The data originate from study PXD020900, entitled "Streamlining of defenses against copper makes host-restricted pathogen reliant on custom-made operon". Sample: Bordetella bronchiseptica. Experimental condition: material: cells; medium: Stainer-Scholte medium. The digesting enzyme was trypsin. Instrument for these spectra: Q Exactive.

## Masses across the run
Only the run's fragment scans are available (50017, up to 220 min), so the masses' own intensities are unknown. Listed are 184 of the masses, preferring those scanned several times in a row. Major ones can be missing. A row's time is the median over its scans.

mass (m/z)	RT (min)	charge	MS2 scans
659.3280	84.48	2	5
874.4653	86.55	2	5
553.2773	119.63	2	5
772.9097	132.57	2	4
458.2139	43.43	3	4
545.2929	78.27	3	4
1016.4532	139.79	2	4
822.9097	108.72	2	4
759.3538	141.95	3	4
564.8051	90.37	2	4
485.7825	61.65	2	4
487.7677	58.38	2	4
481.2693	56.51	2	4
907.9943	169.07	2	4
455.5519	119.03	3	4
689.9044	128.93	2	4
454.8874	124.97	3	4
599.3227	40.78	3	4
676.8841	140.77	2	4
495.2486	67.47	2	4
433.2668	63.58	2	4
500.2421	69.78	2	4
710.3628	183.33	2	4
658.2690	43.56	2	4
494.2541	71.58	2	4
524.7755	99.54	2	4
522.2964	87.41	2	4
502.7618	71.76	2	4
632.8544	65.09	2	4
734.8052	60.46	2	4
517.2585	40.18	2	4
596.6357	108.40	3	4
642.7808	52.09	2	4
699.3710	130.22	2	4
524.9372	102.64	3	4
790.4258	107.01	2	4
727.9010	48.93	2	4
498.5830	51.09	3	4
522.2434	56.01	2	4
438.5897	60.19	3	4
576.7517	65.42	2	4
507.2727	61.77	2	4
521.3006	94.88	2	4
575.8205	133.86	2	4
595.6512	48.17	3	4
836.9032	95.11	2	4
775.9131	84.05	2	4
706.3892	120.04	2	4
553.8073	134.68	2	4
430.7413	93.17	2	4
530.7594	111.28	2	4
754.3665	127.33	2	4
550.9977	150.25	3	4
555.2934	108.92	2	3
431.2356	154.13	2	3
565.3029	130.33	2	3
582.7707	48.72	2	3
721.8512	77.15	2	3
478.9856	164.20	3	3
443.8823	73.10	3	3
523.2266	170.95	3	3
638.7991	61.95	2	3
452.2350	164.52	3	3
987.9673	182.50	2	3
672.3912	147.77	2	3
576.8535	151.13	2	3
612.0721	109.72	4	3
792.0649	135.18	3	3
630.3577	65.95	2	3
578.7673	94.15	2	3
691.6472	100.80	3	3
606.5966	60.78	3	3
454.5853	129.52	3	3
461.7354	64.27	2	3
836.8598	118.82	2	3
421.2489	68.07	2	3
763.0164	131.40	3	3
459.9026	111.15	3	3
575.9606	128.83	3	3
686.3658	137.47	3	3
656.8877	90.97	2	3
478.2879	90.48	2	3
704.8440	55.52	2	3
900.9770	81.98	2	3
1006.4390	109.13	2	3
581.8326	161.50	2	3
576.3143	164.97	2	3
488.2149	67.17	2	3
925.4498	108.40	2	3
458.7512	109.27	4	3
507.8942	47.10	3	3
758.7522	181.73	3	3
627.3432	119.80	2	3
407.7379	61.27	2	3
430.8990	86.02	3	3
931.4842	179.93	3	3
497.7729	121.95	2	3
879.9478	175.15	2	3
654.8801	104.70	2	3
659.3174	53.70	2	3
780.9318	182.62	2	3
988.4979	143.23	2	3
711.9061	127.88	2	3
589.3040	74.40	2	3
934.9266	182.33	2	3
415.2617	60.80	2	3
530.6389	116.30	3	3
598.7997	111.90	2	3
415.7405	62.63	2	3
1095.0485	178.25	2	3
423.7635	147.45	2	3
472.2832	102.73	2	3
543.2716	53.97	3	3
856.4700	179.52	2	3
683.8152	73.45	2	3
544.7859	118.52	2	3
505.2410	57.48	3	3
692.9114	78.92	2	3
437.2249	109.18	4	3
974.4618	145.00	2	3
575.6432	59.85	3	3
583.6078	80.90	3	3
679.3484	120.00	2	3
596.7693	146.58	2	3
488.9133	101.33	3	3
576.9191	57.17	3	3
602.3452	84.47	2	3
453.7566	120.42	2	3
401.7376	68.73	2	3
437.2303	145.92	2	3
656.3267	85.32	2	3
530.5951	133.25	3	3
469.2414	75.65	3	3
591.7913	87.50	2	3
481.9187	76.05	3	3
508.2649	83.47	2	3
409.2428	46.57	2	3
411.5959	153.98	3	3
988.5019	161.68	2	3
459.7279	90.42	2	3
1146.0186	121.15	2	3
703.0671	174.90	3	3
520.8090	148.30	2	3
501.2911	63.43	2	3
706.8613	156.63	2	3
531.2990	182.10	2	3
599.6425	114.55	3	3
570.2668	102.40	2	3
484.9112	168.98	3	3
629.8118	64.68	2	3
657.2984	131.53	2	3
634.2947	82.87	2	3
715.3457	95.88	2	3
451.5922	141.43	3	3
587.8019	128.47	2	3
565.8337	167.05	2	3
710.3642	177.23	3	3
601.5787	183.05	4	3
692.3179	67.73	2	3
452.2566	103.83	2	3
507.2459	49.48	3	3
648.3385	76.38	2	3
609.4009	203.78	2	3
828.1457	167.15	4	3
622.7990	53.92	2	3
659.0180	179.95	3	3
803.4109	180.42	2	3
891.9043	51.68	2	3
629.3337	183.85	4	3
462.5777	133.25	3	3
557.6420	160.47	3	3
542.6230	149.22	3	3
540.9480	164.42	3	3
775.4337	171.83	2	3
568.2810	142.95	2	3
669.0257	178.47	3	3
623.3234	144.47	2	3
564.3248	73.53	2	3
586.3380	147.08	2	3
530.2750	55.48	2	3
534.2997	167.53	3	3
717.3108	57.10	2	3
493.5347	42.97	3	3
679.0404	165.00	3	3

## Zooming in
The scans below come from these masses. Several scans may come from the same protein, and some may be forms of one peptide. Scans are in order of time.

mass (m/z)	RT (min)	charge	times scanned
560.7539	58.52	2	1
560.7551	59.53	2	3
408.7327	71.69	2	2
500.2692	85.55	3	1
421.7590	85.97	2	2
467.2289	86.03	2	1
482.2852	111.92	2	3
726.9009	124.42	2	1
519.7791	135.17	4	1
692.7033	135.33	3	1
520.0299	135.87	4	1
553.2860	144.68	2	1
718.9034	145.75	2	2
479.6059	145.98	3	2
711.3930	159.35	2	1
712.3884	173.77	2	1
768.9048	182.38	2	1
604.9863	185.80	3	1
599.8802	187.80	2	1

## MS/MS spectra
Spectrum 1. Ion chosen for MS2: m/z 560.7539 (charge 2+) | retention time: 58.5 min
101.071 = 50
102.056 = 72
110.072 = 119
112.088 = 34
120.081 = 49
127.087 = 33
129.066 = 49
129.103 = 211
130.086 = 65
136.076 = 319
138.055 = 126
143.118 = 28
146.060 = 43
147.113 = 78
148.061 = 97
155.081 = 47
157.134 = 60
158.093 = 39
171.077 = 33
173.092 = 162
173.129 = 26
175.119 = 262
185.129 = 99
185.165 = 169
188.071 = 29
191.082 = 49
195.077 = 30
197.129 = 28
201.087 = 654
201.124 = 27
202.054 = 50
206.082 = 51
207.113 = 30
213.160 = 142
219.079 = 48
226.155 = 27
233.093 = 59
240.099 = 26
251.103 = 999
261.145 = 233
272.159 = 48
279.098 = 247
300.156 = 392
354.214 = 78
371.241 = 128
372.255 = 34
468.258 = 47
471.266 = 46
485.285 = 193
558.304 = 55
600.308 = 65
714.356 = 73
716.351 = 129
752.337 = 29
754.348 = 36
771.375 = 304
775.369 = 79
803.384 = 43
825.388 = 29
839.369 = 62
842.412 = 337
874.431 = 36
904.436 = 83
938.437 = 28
Top candidate: DYAGNDNPVR (0.99)
Labelled peaks: 251.10 (a2); 842.41 (y8); 136.08 (imm Y); 771.38 (y7); 175.12 (y1); 279.10 (b2); 485.29 (y4); 371.24 (y3); 354.21 (y3-NH3); 714.36 (y6); 600.31 (y5); 101.07 (int(AG-CO)); 129.07 (int(AG)); 468.26 (y4-NH3); 158.09 (y1-NH3); 754.35 (y7-NH3); 112.09 (imm R-NH3); 825.39 (y8-NH3); 197.13 (int(PV))

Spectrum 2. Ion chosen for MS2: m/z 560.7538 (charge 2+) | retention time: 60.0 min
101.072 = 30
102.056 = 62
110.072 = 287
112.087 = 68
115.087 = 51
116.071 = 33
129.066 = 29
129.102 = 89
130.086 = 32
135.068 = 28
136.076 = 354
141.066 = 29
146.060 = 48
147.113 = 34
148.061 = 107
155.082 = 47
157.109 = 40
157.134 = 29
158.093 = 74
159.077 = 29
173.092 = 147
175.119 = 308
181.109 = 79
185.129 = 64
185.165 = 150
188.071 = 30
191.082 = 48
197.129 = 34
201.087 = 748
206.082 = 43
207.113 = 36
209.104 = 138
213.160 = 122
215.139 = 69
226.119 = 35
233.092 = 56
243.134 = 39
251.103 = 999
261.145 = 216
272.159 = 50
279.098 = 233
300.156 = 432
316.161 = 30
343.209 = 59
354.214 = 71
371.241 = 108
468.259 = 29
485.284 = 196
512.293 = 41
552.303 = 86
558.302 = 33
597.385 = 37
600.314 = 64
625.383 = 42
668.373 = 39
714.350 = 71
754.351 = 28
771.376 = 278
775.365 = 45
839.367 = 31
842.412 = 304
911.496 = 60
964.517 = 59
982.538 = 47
The same precursor as scan 1, but 2 min later. The peaks in common include that scan's b2, y1, y3, y4, y5, y6, y7 and y8.
Top candidate: DYAGNDNPVR (0.99)
Labelled peaks: 251.10 (a2); 136.08 (imm Y); 175.12 (y1); 842.41 (y8); 771.38 (y7); 279.10 (b2); 485.28 (y4); 371.24 (y3); 158.09 (y1-NH3); 714.35 (y6); 354.21 (y3-NH3); 112.09 (imm R-NH3); 600.31 (y5); 157.11 (y1-H2O); 197.13 (int(PV)); 101.07 (int(AG-CO)); 468.26 (y4-NH3); 129.07 (int(AG)); 754.35 (y7-NH3)

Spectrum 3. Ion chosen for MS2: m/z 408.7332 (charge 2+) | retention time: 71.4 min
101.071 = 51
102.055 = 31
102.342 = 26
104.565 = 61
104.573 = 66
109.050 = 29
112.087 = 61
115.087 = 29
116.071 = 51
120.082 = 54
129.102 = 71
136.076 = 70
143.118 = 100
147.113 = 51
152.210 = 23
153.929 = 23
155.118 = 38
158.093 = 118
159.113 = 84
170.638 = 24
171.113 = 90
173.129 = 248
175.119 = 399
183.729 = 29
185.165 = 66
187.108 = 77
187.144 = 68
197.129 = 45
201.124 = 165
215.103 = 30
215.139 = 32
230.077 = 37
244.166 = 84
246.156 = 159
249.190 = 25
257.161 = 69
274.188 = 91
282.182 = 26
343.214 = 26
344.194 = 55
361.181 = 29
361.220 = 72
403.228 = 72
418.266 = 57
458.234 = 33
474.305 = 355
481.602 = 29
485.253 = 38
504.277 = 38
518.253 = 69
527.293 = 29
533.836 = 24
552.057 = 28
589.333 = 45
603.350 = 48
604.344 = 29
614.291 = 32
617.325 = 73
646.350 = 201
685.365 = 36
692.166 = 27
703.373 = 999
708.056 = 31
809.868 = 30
Top candidate: IGGDLSVR (0.99)
Labelled peaks: 703.37 (y7); 175.12 (y1); 474.31 (y4); 173.13 (int(LS-CO)); 646.35 (y6); 201.12 (int(LS)); 158.09 (y1-NH3); 143.12 (a2); 274.19 (y2); 171.11 (b2); 159.11 (int(SV-CO)); 187.11 (int(SV)); 361.22 (y3); 257.16 (y2-NH3); 112.09 (imm R-NH3); 344.19 (y3-NH3); 589.33 (y5); 230.08 (int(GGD)); 685.37 (y7-H2O)

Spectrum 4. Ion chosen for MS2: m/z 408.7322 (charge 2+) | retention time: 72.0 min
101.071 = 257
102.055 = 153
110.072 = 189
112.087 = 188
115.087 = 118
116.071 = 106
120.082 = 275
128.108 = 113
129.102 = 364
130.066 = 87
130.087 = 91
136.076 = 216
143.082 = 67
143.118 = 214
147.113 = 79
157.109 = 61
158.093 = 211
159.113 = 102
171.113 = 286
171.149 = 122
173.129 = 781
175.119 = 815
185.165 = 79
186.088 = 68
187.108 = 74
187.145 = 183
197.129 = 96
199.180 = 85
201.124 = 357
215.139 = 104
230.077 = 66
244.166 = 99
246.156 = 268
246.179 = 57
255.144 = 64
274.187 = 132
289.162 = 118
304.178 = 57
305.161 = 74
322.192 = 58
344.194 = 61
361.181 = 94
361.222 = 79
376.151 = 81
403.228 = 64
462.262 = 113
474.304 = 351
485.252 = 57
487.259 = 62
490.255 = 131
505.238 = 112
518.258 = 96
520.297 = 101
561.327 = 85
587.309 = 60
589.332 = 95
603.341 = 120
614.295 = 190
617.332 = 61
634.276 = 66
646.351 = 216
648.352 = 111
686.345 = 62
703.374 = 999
Same precursor as scan 3. Shared peaks include scan 3's b2, y1, y2, y3, y4, y5, y6 and y7.
Top candidate: IGGDLSVR (0.99)
Labelled peaks: 703.37 (y7); 175.12 (y1); 474.30 (y4); 171.11 (b2); 646.35 (y6); 143.12 (a2); 158.09 (y1-NH3); 112.09 (imm R-NH3); 274.19 (y2); 589.33 (y5); 361.22 (y3); 230.08 (int(GGD)); 686.35 (y7-NH3); 344.19 (y3-NH3); 157.11 (y1-H2O)

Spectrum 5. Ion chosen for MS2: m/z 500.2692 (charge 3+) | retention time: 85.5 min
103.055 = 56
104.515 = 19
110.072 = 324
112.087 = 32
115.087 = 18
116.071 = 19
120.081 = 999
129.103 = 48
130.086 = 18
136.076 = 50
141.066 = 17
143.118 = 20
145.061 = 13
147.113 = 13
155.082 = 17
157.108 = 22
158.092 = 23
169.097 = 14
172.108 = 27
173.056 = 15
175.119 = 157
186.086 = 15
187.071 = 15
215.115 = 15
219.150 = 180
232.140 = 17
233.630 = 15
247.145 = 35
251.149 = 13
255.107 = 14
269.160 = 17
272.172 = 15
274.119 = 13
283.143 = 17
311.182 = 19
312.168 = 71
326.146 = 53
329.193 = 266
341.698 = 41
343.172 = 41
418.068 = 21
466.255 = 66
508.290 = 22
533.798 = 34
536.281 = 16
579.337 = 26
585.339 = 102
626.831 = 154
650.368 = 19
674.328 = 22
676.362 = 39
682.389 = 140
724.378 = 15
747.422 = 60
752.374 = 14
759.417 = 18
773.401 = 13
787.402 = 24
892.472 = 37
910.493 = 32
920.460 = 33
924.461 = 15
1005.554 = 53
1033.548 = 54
Top candidate: FVADRYPALHPGR (0.99)
Labelled peaks: 120.08 (imm F); 110.07 (imm H); 329.19 (y3); 219.15 (a2); 175.12 (y1); 626.83 (y11++); 312.17 (y3-NH3); 466.26 (y4); 747.42 (y7); 1033.55 (b9); 1005.55 (a9); 136.08 (imm Y); 343.17 (int(ADR)); 676.36 (y12++); 892.47 (a8); 247.15 (b2); 533.80 (y9++); 920.46 (b8); 112.09 (imm R-NH3); 910.49 (y8); 579.34 (y5); 158.09 (y1-NH3); 157.11 (y1-H2O); 311.18 (y3-H2O); 650.37 (y6); 155.08 (int(PG)); 232.14 (y2); 215.12 (y2-NH3); 187.07 (int(AD)); 724.38 (a6); 233.63 (y4++); 752.37 (b6); 169.10 (int(PA)); 251.15 (int(LH))

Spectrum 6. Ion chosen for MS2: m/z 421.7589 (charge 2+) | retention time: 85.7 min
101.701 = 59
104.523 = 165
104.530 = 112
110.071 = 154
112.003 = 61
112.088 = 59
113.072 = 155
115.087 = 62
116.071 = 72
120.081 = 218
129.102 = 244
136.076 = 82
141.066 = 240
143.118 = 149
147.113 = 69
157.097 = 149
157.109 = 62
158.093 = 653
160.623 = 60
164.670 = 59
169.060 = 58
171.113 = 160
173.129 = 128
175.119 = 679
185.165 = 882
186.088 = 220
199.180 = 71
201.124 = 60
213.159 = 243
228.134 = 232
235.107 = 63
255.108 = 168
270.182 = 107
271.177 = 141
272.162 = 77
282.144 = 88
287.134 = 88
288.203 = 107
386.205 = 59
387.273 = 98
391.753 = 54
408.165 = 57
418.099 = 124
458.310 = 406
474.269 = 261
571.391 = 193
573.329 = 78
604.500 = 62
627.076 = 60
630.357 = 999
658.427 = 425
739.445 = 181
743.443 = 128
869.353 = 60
Top candidate: VLGVAVER (0.98)
Labelled peaks: 630.36 (y6); 185.17 (a2); 175.12 (y1); 158.09 (y1-NH3); 474.27 (y4); 129.10 (int(GV-CO)); 213.16 (b2); 228.13 (int(GVA)); 171.11 (int(LG)); 143.12 (int(LG-CO)); 157.10 (int(GV)); 743.44 (y7); 270.18 (b3); 287.13 (y2-NH3); 573.33 (y5); 157.11 (y1-H2O); 386.21 (y3-NH3); 112.09 (imm R-NH3)
Further peaks fit a co-eluting peptide: NASIAVLR/2 at m/z 422.26, with 186.09 (b2); 288.20 (y2); 387.27 (y3); 458.31 (y4); 571.39 (y5); 658.43 (y6)

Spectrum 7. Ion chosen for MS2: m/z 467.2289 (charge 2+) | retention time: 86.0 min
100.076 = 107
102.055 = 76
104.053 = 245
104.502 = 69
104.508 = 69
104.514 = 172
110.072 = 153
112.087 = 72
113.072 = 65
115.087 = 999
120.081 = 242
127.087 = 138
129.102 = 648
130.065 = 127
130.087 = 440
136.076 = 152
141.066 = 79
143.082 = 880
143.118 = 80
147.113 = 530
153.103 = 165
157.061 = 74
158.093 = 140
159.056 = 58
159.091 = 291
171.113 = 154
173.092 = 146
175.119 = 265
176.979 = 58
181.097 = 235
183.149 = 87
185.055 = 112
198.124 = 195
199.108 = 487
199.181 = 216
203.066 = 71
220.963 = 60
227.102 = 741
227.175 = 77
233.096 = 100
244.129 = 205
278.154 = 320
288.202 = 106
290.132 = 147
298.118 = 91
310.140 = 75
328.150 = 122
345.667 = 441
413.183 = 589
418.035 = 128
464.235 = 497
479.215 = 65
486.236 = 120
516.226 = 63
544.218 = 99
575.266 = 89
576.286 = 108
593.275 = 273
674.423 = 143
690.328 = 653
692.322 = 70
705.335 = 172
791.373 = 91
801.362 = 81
Top candidate: AATPEWMK (0.99)
Labelled peaks: 115.09 (a2); 143.08 (b2); 227.10 (int(PE)); 690.33 (y5); 129.10 (y1-H2O); 413.18 (int(PEW)); 147.11 (y1); 464.24 (y3); 199.11 (int(TP)); 345.67 (y5++); 130.09 (y1-NH3); 278.15 (y2); 159.09 (imm W); 593.28 (y4); 104.05 (imm M); 181.10 (int(TP-H2O)); 244.13 (b3); 171.11 (int(TP-CO)); 173.09 (int(AT)); 328.15 (int(TPE)); 791.37 (y6); 575.27 (y4-H2O); 102.06 (imm E); 310.14 (int(TPE-H2O))

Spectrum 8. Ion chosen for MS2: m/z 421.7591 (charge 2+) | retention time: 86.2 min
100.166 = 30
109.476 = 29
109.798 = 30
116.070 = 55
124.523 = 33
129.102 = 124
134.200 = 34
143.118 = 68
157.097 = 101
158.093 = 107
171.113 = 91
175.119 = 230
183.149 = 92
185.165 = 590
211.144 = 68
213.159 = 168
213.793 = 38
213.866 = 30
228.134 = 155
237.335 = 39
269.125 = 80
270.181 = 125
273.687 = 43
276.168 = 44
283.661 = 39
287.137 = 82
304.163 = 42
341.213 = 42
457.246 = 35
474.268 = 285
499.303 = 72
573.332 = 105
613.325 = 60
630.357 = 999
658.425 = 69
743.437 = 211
The same precursor as scan 6. The peaks in common include that scan's b2, b3, y1, y4, y5, y6 and y7.
Top candidate: VLGVAVER (0.99)
Labelled peaks: 630.36 (y6); 185.17 (a2); 474.27 (y4); 175.12 (y1); 743.44 (y7); 213.16 (b2); 228.13 (int(GVA)); 270.18 (b3); 129.10 (int(GV-CO)); 158.09 (y1-NH3); 573.33 (y5); 157.10 (int(GV)); 171.11 (int(LG)); 287.14 (y2-NH3); 143.12 (int(LG-CO)); 613.33 (y6-NH3); 304.16 (y2); 457.25 (y4-NH3)

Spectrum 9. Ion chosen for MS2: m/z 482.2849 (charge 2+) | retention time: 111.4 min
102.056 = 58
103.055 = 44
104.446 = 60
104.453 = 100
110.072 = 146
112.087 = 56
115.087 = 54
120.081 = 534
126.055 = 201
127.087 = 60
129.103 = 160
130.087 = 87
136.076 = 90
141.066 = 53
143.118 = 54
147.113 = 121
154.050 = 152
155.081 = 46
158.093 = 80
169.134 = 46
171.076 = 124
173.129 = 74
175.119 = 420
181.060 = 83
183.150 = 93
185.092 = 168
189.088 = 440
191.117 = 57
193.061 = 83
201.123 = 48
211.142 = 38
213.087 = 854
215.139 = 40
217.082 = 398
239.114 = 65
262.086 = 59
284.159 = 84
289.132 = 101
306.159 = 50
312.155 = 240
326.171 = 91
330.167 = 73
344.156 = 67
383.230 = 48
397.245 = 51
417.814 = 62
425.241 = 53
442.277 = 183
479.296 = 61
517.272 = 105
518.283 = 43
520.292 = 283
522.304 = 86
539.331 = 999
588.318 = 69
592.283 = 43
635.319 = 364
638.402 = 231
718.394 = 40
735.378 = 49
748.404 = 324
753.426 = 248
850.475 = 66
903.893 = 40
Top candidate: IPDVPPVAR (0.99)
Labelled peaks: 539.33 (y5); 175.12 (y1); 753.43 (y7); 312.16 (int(PDV)); 638.40 (y6); 442.28 (y4); 183.15 (a2); 326.17 (b3); 522.30 (y5-NH3); 158.09 (y1-NH3); 850.48 (y8); 112.09 (imm R-NH3); 425.24 (b4); 397.25 (a4); 211.14 (b2)
Further peaks fit a co-eluting peptide: SEIDTLMR/2 at m/z 482.74, with 217.08 (b2); 306.16 (y2); 330.17 (b3); 520.29 (y4); 635.32 (y5); 748.40 (y6)

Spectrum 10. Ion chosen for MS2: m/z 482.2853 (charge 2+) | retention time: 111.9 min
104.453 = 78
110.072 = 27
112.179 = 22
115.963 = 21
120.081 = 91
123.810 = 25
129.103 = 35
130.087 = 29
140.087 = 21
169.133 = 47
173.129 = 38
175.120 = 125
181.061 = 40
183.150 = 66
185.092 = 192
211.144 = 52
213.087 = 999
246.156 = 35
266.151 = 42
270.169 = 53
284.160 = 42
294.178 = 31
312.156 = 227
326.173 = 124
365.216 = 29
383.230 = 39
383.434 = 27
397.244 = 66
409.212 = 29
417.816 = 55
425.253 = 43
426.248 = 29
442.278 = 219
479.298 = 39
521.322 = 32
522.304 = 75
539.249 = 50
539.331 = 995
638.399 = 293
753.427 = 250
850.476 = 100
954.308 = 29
Same precursor as scan 9. Recurring here: scan 9's b2, b3, y1, y4, y5, y6, y7 and y8.
Top candidate: IPDVPPVAR (0.99)
Labelled peaks: 213.09 (int(PD)); 539.33 (y5); 638.40 (y6); 753.43 (y7); 312.16 (int(PDV)); 442.28 (y4); 185.09 (int(PD-CO)); 175.12 (y1); 326.17 (b3); 850.48 (y8); 522.30 (y5-NH3); 183.15 (a2); 270.17 (y5++); 211.14 (b2); 425.25 (y4-NH3); 246.16 (y2); 365.22 (int(PPVA)); 409.21 (int(PDVP))

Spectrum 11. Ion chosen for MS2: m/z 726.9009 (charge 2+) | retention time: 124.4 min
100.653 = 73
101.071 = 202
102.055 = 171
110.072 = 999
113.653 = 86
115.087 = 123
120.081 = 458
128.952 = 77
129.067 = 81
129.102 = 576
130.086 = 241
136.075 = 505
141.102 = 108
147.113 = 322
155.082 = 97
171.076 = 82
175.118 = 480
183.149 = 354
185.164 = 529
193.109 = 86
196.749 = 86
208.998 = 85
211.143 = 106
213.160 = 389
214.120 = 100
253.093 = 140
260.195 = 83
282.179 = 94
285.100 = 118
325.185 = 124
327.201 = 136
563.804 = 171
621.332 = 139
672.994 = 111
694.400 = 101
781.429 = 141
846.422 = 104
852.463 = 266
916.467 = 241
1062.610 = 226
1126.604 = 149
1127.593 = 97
Top candidate: LVNPIASHLSVM[Oxidation]R (0.90)
Labelled peaks: 110.07 (imm H); 185.16 (a2); 175.12 (y1); 213.16 (b2); 852.46 (y8-CH4SO); 916.47 (y8); 1062.61 (y10-CH4SO); 563.80 (y10++); 1126.60 (y10); 781.43 (y7-CH4SO); 621.33 (y5); 327.20 (b3); 325.19 (int(NPI)); 694.40 (y6-CH4SO); 282.18 (int(PIA))

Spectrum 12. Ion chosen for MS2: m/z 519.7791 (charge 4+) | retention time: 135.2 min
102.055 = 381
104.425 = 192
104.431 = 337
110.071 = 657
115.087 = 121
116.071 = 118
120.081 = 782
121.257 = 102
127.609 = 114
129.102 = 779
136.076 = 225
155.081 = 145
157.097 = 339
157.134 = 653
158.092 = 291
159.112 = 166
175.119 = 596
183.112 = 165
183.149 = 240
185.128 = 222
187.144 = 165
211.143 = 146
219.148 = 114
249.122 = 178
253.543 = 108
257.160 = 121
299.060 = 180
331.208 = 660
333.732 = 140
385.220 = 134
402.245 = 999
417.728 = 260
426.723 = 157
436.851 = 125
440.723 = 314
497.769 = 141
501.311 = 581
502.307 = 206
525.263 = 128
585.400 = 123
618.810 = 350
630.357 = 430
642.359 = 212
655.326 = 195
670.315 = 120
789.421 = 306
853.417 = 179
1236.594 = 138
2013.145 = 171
Top candidate: VFHRDPQLADGPLEVAGVR (0.90)
Labelled peaks: 402.25 (y4); 120.08 (imm F); 129.10 (int(GV-CO)); 331.21 (y3); 110.07 (imm H); 157.13 (int(LA-CO)); 175.12 (y1); 501.31 (y5); 630.36 (y6); 102.06 (imm E); 618.81 (b11++); 157.10 (int(GV)); 440.72 (b7++); 158.09 (y1-NH3); 183.15 (int(PL-CO)); 185.13 (int(LA)); 655.33 (b5); 211.14 (int(PL)); 155.08 (int(GP)); 497.77 (y10-H2O++); 1236.59 (b11); 385.22 (y4-NH3); 525.26 (int(PQLAD)); 257.16 (y2-NH3); 219.15 (a2)

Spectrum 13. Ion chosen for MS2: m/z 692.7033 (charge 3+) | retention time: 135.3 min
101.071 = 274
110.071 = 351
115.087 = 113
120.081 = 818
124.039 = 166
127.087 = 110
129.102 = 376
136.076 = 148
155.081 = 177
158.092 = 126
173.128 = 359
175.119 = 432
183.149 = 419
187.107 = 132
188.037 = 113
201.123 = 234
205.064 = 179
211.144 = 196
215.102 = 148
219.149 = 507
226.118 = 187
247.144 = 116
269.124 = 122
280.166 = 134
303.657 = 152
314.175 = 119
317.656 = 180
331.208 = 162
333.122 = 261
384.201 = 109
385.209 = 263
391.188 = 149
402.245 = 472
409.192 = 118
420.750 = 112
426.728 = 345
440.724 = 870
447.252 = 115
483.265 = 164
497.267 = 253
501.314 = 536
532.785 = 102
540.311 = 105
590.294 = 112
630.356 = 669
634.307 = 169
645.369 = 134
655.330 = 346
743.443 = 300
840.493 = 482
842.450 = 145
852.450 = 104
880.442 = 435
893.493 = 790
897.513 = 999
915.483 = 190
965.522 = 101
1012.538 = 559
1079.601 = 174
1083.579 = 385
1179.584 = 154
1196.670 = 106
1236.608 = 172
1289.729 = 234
Same neutral mass as scan 12, at another charge and at about the same time. The peaks in common include scan 12's b5, b7++, b11, y1, y3, y4, y5 and y6.
Top candidate: VFHRDPQLADGPLEVAGVR (0.99)
Labelled peaks: 897.51 (y9); 440.72 (b7++); 120.08 (imm F); 630.36 (y6); 1012.54 (y10); 501.31 (y5); 219.15 (a2); 840.49 (y8); 402.25 (y4); 880.44 (b7); 175.12 (y1); 183.15 (int(PL-CO)); 1083.58 (y11); 110.07 (imm H); 655.33 (b5); 743.44 (y7); 101.07 (imm Q); 497.27 (b8++); 211.14 (int(PL)); 915.48 (y17++); 226.12 (int(PQ)); 155.08 (int(GP)); 1236.61 (b11); 331.21 (y3); 1179.58 (b10); 158.09 (y1-NH3); 409.19 (int(HRD)); 247.14 (b2); 590.29 (b10++); 420.75 (y8++); 127.09 (int(GP-CO)); 384.20 (b3); 1196.67 (y12); 852.45 (a7); 532.79 (b9++)
Further peaks fit a co-eluting peptide: GM[Oxidation]QVAGTGAPISVPVGHGTLGR/3 at m/z 693.37, with 205.06 (b2); 333.12 (b3); 893.49 (y9); 1079.60 (y11); 1289.73 (y13)

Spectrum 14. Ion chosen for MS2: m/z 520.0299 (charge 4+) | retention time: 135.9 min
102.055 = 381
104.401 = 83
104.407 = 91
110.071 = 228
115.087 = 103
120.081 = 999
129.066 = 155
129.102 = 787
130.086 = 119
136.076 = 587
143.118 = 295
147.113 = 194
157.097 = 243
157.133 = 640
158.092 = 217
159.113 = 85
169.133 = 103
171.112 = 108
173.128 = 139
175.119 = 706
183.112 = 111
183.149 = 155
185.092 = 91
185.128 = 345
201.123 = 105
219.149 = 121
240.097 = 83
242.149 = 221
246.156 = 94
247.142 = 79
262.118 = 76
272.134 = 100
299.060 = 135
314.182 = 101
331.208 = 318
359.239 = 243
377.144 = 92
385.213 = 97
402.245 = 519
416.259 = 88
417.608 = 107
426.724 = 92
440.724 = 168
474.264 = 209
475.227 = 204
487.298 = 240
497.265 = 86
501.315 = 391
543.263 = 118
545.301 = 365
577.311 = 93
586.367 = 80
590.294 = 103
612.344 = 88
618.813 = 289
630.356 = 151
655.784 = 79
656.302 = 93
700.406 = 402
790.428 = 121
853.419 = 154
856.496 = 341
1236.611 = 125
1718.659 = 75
Top candidate: VFHRDPQLADGPLEVAGVR via the M+1 peak (0.99)
Labelled peaks: 120.08 (imm F); 175.12 (y1); 402.25 (y4); 501.32 (y5); 102.06 (imm E); 331.21 (y3); 618.81 (b11++); 110.07 (imm H); 158.09 (y1-NH3); 440.72 (b7++); 630.36 (y6); 1236.61 (b11); 219.15 (a2); 590.29 (b10++); 314.18 (y3-NH3); 612.34 (y6-H2O); 497.27 (b8++); 247.14 (b2)

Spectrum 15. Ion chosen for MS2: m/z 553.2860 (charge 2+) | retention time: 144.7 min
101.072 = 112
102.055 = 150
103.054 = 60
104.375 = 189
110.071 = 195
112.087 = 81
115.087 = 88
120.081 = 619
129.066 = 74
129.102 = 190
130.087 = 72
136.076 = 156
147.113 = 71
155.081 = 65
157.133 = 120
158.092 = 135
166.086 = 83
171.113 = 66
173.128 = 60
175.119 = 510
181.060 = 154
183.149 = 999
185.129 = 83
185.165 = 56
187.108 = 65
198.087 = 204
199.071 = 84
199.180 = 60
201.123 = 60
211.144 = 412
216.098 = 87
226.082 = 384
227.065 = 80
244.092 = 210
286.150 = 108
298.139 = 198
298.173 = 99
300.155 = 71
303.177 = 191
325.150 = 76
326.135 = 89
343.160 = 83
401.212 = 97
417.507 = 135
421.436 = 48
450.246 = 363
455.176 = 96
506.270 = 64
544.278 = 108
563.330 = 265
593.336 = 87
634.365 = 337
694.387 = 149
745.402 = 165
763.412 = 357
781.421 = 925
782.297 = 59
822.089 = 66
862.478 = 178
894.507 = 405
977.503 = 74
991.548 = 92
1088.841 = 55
Top candidate: QDVEALFGAR (0.99)
Labelled peaks: 120.08 (imm F); 175.12 (y1); 226.08 (b2-H2O); 450.25 (y4); 763.41 (y7); 634.37 (y6); 563.33 (y5); 244.09 (b2); 303.18 (y3); 862.48 (y8); 745.40 (y7-H2O); 102.06 (imm E); 158.09 (y1-NH3); 157.13 (int(AL-CO)); 101.07 (a1); 544.28 (precursor-H2O++); 286.15 (y3-NH3); 455.18 (b4-NH3); 326.14 (b3-NH3); 216.10 (a2); 185.13 (int(AL)); 343.16 (b3); 112.09 (imm R-NH3); 227.07 (b2-NH3); 325.15 (b3-H2O); 129.07 (int(GA)); 977.50 (y9); 300.16 (int(VEA))
Further peaks fit a co-eluting peptide: LPISTTFVAR/2 at m/z 552.82, with 211.14 (b2); 593.34 (y5); 694.39 (y6); 781.42 (y7); 894.51 (y8)

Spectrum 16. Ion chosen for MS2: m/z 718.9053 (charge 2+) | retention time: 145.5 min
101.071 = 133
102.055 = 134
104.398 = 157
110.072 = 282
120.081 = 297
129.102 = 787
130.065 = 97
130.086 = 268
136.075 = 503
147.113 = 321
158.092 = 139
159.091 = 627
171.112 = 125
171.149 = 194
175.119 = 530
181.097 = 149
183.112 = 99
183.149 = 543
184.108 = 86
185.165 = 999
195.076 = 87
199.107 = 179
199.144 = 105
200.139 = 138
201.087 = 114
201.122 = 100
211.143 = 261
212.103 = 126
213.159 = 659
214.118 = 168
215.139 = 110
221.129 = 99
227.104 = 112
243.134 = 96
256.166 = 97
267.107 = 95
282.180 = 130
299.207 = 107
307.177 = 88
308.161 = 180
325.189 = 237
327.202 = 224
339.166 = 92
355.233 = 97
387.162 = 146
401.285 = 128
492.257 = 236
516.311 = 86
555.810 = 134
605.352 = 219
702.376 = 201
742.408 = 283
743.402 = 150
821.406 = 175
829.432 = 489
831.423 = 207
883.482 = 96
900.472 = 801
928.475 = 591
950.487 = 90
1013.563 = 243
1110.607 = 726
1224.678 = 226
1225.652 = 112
Against scan 11, the neutral mass is about 15.99 Da lighter. The peaks in common include scan 11's b2, b3 and y1. Moved by the same mass, divided by the ion's charge: scan 11's y5 to 605.35, y8 to 900.47, y10 to 1110.61, y10++ to 555.81.
Top candidate: LVNPIASHLSVMR (0.99)
Labelled peaks: 185.17 (a2); 900.47 (y8); 1110.61 (y10); 213.16 (b2); 175.12 (y1); 829.43 (y7); 742.41 (y6); 110.07 (imm H); 1013.56 (y9); 325.19 (int(NPI)); 492.26 (y4); 327.20 (b3); 605.35 (y5); 158.09 (y1-NH3); 555.81 (y10++); 282.18 (int(PIA)); 299.21 (a3)

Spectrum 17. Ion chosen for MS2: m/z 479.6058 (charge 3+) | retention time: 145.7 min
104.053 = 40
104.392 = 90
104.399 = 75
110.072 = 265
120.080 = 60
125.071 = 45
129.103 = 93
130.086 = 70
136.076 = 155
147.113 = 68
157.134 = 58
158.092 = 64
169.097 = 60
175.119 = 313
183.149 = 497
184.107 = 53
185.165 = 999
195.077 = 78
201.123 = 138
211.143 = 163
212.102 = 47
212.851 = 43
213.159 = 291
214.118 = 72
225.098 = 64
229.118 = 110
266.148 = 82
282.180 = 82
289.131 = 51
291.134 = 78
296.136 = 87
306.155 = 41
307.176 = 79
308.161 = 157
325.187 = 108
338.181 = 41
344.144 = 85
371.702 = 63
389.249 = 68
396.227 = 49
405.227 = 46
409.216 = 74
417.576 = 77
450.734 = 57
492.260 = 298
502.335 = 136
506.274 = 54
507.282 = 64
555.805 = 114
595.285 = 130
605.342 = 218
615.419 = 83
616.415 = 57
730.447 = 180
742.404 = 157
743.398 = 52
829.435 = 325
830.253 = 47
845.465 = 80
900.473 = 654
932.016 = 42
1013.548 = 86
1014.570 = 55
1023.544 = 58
Same neutral mass as scan 16, at another charge and at about the same time. The peaks in common include that scan's y1, y4, y5, y6, y7, y8, y9 and y10++.
Top candidate: LVNPIASHLSVMR (0.99)
Labelled peaks: 185.17 (a2); 900.47 (y8); 183.15 (int(PI-CO)); 829.44 (y7); 175.12 (y1); 492.26 (y4); 213.16 (b2); 110.07 (imm H); 605.34 (y5); 211.14 (int(PI)); 742.40 (y6); 201.12 (int(LS)); 555.81 (y10++); 325.19 (int(NPI)); 296.14 (int(ASH)); 1013.55 (y9); 282.18 (int(PIA)); 409.22 (int(IASH)); 214.12 (int(VN)); 158.09 (y1-NH3); 507.28 (y9++); 225.10 (int(SH)); 371.70 (y6++); 450.73 (y8++); 1014.57 (b10-H2O); 506.27 (int(PIASH)); 184.11 (int(NP-CO)); 289.13 (y2-NH3); 396.23 (int(NPIA)); 212.10 (int(NP)); 405.23 (y3); 338.18 (int(SHL)); 306.16 (y2); 104.05 (imm M)

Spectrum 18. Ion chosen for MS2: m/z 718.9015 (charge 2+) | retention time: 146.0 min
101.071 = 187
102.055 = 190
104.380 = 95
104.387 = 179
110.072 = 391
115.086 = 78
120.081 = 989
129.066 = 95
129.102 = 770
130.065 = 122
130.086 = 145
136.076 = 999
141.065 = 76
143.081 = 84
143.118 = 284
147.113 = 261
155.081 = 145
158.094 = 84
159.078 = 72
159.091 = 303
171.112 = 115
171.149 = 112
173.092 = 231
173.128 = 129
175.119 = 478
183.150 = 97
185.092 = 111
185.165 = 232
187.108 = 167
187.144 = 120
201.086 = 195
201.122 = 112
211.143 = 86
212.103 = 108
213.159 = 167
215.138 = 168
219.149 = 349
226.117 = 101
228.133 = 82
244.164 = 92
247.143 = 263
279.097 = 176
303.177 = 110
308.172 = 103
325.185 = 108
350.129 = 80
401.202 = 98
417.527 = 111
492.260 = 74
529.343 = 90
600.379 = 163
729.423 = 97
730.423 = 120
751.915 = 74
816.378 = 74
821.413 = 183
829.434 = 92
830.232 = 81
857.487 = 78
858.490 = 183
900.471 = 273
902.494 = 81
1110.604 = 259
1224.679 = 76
The same neutral mass as scan 17, in a different charge state and at about the same time. Shared peaks include scan 17's b2, y1, y4, y7 and y8.
Top candidate: LVNPIASHLSVMR (0.90)
Labelled peaks: 175.12 (y1); 110.07 (imm H); 900.47 (y8); 1110.60 (y10); 185.17 (a2); 213.16 (b2); 829.43 (y7); 158.09 (y1-NH3); 492.26 (y4)

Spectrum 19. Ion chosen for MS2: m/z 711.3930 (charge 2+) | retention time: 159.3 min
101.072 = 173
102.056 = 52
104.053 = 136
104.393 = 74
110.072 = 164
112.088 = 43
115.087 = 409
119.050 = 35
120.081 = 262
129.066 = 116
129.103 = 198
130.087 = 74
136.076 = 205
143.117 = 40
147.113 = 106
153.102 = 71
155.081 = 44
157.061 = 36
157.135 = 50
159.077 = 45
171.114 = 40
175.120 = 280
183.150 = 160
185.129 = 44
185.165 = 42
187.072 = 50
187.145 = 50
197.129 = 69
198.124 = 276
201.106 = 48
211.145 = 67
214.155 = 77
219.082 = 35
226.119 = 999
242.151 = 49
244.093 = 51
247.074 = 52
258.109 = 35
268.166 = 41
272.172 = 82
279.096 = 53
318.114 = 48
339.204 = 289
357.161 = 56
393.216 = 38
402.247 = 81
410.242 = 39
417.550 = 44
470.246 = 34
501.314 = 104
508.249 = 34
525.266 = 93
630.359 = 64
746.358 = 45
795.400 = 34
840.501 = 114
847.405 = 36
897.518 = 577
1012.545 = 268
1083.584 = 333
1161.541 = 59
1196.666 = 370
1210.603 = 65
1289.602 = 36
Compared with scan 12, the neutral mass is about 654.32 Da lighter. Shared peaks include scan 12's y1, y4, y5 and y6.
Top candidate: PQLADGPLEVAGVR (0.99)
Labelled peaks: 226.12 (b2); 897.52 (y9); 1196.67 (y12); 1083.58 (y11); 339.20 (b3); 175.12 (y1); 198.12 (a2); 1012.55 (y10); 101.07 (imm Q); 183.15 (int(PL-CO)); 129.07 (int(AG)); 840.50 (y8); 501.31 (y5); 525.27 (b5); 402.25 (y4); 214.16 (int(QL-CO)); 211.15 (int(PL)); 630.36 (y6); 102.06 (imm E); 244.09 (int(ADG)); 187.07 (int(AD)); 157.14 (int(LA-CO)); 242.15 (int(QL)); 159.08 (int(AD-CO)); 155.08 (int(GP)); 185.13 (int(LA)); 112.09 (imm R-NH3); 268.17 (int(GPL)); 143.12 (int(VA-CO)); 171.11 (int(VA)); 410.24 (b4); 393.22 (b4-NH3)

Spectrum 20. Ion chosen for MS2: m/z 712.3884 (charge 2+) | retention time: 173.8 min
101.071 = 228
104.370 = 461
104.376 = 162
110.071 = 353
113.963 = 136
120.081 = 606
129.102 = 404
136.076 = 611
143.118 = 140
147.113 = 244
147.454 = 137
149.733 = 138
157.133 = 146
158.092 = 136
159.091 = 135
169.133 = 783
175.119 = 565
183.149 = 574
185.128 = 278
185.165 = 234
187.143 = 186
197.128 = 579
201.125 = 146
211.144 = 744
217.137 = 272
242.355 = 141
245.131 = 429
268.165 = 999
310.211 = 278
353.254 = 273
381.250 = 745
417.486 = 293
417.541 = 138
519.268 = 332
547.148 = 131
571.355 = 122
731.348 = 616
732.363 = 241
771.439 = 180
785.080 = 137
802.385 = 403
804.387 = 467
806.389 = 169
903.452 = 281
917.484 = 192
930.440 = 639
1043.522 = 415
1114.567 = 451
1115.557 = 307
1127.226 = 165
Top candidate: LPVAIQAPDLC[Propionamide]GR (0.70)
Labelled peaks: 268.17 (int(PVA)); 381.25 (b4); 211.14 (b2); 930.44 (y8); 731.35 (y6); 183.15 (a2); 175.12 (y1); 1114.57 (y10); 1043.52 (y9); 802.39 (y7); 519.27 (y4); 310.21 (b3); 353.25 (a4); 101.07 (imm Q); 158.09 (y1-NH3)

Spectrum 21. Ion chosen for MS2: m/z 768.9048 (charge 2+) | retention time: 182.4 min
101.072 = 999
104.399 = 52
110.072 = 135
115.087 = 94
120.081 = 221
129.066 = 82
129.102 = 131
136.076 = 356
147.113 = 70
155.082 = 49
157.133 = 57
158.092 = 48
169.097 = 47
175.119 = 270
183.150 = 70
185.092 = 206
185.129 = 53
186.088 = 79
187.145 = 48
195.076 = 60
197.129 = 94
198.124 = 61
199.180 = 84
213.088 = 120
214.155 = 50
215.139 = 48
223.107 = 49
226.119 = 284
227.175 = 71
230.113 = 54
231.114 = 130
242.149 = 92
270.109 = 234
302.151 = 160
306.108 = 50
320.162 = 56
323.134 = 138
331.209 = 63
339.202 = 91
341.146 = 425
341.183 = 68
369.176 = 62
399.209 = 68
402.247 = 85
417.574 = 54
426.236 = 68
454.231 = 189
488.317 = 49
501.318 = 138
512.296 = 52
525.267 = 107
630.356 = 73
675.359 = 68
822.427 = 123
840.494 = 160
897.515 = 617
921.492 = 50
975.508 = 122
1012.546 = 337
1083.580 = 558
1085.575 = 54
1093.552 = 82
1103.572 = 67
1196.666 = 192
Relative to scan 19, this peptide measures about 115.02 Da heavier. Shared peaks include scan 19's y4, y5, y6, y8, y9, y10, y11 and y12. Moved by the same mass: that scan's b2 to 341.15 (b3 here), b3 to 454.23 (b4 here), b4 to 525.27 (b5 here).
Top candidate: DPQLADGPLEVAGVR (0.99)
Labelled peaks: 101.07 (imm Q); 897.52 (y9); 1083.58 (y11); 341.15 (b3); 1012.55 (y10); 226.12 (int(PQ)); 175.12 (y1); 270.11 (int(DGP)); 185.09 (a2); 1196.67 (y12); 454.23 (b4); 840.49 (y8); 323.13 (b3-H2O); 501.32 (y5); 213.09 (b2); 525.27 (b5); 242.15 (int(QL)); 339.20 (int(PQL)); 402.25 (y4); 129.07 (int(AG)); 630.36 (y6); 426.24 (a4); 331.21 (y3); 198.12 (int(PQ-CO)); 195.08 (b2-H2O); 157.13 (int(LA-CO)); 185.13 (int(LA)); 214.16 (int(QL-CO)); 155.08 (int(GP)); 158.09 (y1-NH3)

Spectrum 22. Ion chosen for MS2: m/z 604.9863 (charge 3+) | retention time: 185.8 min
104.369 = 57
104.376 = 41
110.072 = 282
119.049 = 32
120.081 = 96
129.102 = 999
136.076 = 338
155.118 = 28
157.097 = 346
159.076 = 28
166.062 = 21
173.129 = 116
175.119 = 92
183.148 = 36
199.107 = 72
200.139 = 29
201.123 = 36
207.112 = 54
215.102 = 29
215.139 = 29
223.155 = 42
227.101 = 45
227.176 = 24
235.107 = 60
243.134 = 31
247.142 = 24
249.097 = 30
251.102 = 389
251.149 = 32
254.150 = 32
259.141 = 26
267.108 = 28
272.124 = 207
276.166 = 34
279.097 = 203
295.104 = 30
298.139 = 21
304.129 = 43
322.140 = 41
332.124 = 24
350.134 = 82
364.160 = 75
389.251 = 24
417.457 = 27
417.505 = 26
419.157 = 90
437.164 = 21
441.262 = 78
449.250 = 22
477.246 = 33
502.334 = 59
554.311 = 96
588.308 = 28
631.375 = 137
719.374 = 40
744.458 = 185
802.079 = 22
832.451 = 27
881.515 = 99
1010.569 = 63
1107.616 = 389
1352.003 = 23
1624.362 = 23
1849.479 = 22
Top candidate: GVDYASIPEHIELITR (0.99)
Labelled peaks: 129.10 (a2); 1107.62 (y9); 251.10 (int(DY-CO)); 157.10 (b2); 136.08 (imm Y); 110.07 (imm H); 272.12 (b3); 279.10 (int(DY)); 744.46 (y6); 631.38 (y5); 173.13 (int(SI-CO)); 881.52 (y7); 554.31 (y9++); 175.12 (y1); 350.13 (int(DYA)); 441.26 (y7++); 364.16 (int(PEH)); 199.11 (int(PE-CO)); 1010.57 (y8); 235.11 (int(YA)); 502.33 (y4); 207.11 (int(YA-CO)); 227.10 (int(PE)); 304.13 (int(YAS-H2O)); 223.16 (int(HI-CO)); 322.14 (int(YAS)); 719.37 (int(PEHIEL)); 201.12 (int(SI)); 276.17 (y2); 477.25 (int(IPEH)); 251.15 (int(HI)); 243.13 (int(IE)); 249.10 (int(EH-H2O)); 215.14 (int(IT)); 215.10 (int(VD)); 267.11 (int(EH)); 159.08 (int(AS)); 259.14 (y2-NH3); 389.25 (y3); 227.18 (int(LI)); 437.16 (int(DYAS))

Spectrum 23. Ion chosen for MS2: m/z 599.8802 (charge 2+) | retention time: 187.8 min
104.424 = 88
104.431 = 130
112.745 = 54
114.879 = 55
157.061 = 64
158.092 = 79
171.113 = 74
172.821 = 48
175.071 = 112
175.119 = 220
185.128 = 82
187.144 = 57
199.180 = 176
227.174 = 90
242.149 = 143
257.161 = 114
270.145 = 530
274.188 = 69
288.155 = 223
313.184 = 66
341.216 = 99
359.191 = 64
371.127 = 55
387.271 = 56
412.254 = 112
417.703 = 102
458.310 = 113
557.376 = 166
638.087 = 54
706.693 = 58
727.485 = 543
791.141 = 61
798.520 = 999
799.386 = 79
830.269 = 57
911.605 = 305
Top candidate: SSLIAGLVAIVR (0.99)
Labelled peaks: 798.52 (y8); 727.49 (y7); 270.15 (b3-H2O); 911.61 (y9); 288.16 (b3); 175.12 (y1); 199.18 (int(LI-CO)); 557.38 (y5); 242.15 (int(IAG)); 257.16 (y2-NH3); 458.31 (y4); 175.07 (b2); 341.22 (int(AGLV)); 227.17 (int(LI)); 185.13 (int(IA)); 158.09 (y1-NH3); 171.11 (int(GL)); 274.19 (y2); 157.06 (b2-H2O); 387.27 (y3)

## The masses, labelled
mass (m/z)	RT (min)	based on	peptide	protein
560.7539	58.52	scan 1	DYAGNDNPVR	pheT
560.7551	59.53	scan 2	DYAGNDNPVR	pheT
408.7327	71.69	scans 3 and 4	IGGDLSVR	pheT
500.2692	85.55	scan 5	FVADRYPALHPGR	pheT
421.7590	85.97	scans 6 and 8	VLGVAVER	pheT
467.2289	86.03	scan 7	AATPEWMK	pheT
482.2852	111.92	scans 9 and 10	IPDVPPVAR	pheT
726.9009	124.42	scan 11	LVNPIASHLSVM[Oxidation]R	pheT
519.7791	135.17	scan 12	VFHRDPQLADGPLEVAGVR	pheT
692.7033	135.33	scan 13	VFHRDPQLADGPLEVAGVR	pheT
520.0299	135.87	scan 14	VFHRDPQLADGPLEVAGVR via the M+1 peak	pheT
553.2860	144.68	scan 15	QDVEALFGAR	pheT
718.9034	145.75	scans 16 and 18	LVNPIASHLSVMR	pheT
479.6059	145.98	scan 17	LVNPIASHLSVMR	pheT
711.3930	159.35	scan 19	PQLADGPLEVAGVR	pheT
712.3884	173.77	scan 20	LPVAIQAPDLC[Propionamide]GR (uncertain)	pheT, if the peptide is right
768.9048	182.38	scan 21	DPQLADGPLEVAGVR	pheT
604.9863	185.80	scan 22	GVDYASIPEHIELITR	pheT
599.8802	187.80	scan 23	SSLIAGLVAIVR	pheT

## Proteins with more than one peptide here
- Scans 1, 2, 3, 4, 5, 6, 7, 8, 9, 10, 11, 12, 13, 14, 15, 16, 17, 18, 19, 21, 22 and 23: 13 peptides of Phenylalanine--tRNA ligase beta subunit (pheT, Q7WKR4). These scans cover residues 228-235, 272-279, 363-378, 414-421, 472-480, 521-555, 573-591, 623-632 and 638-650 of its 805 residues. Scan 20 may belong here too.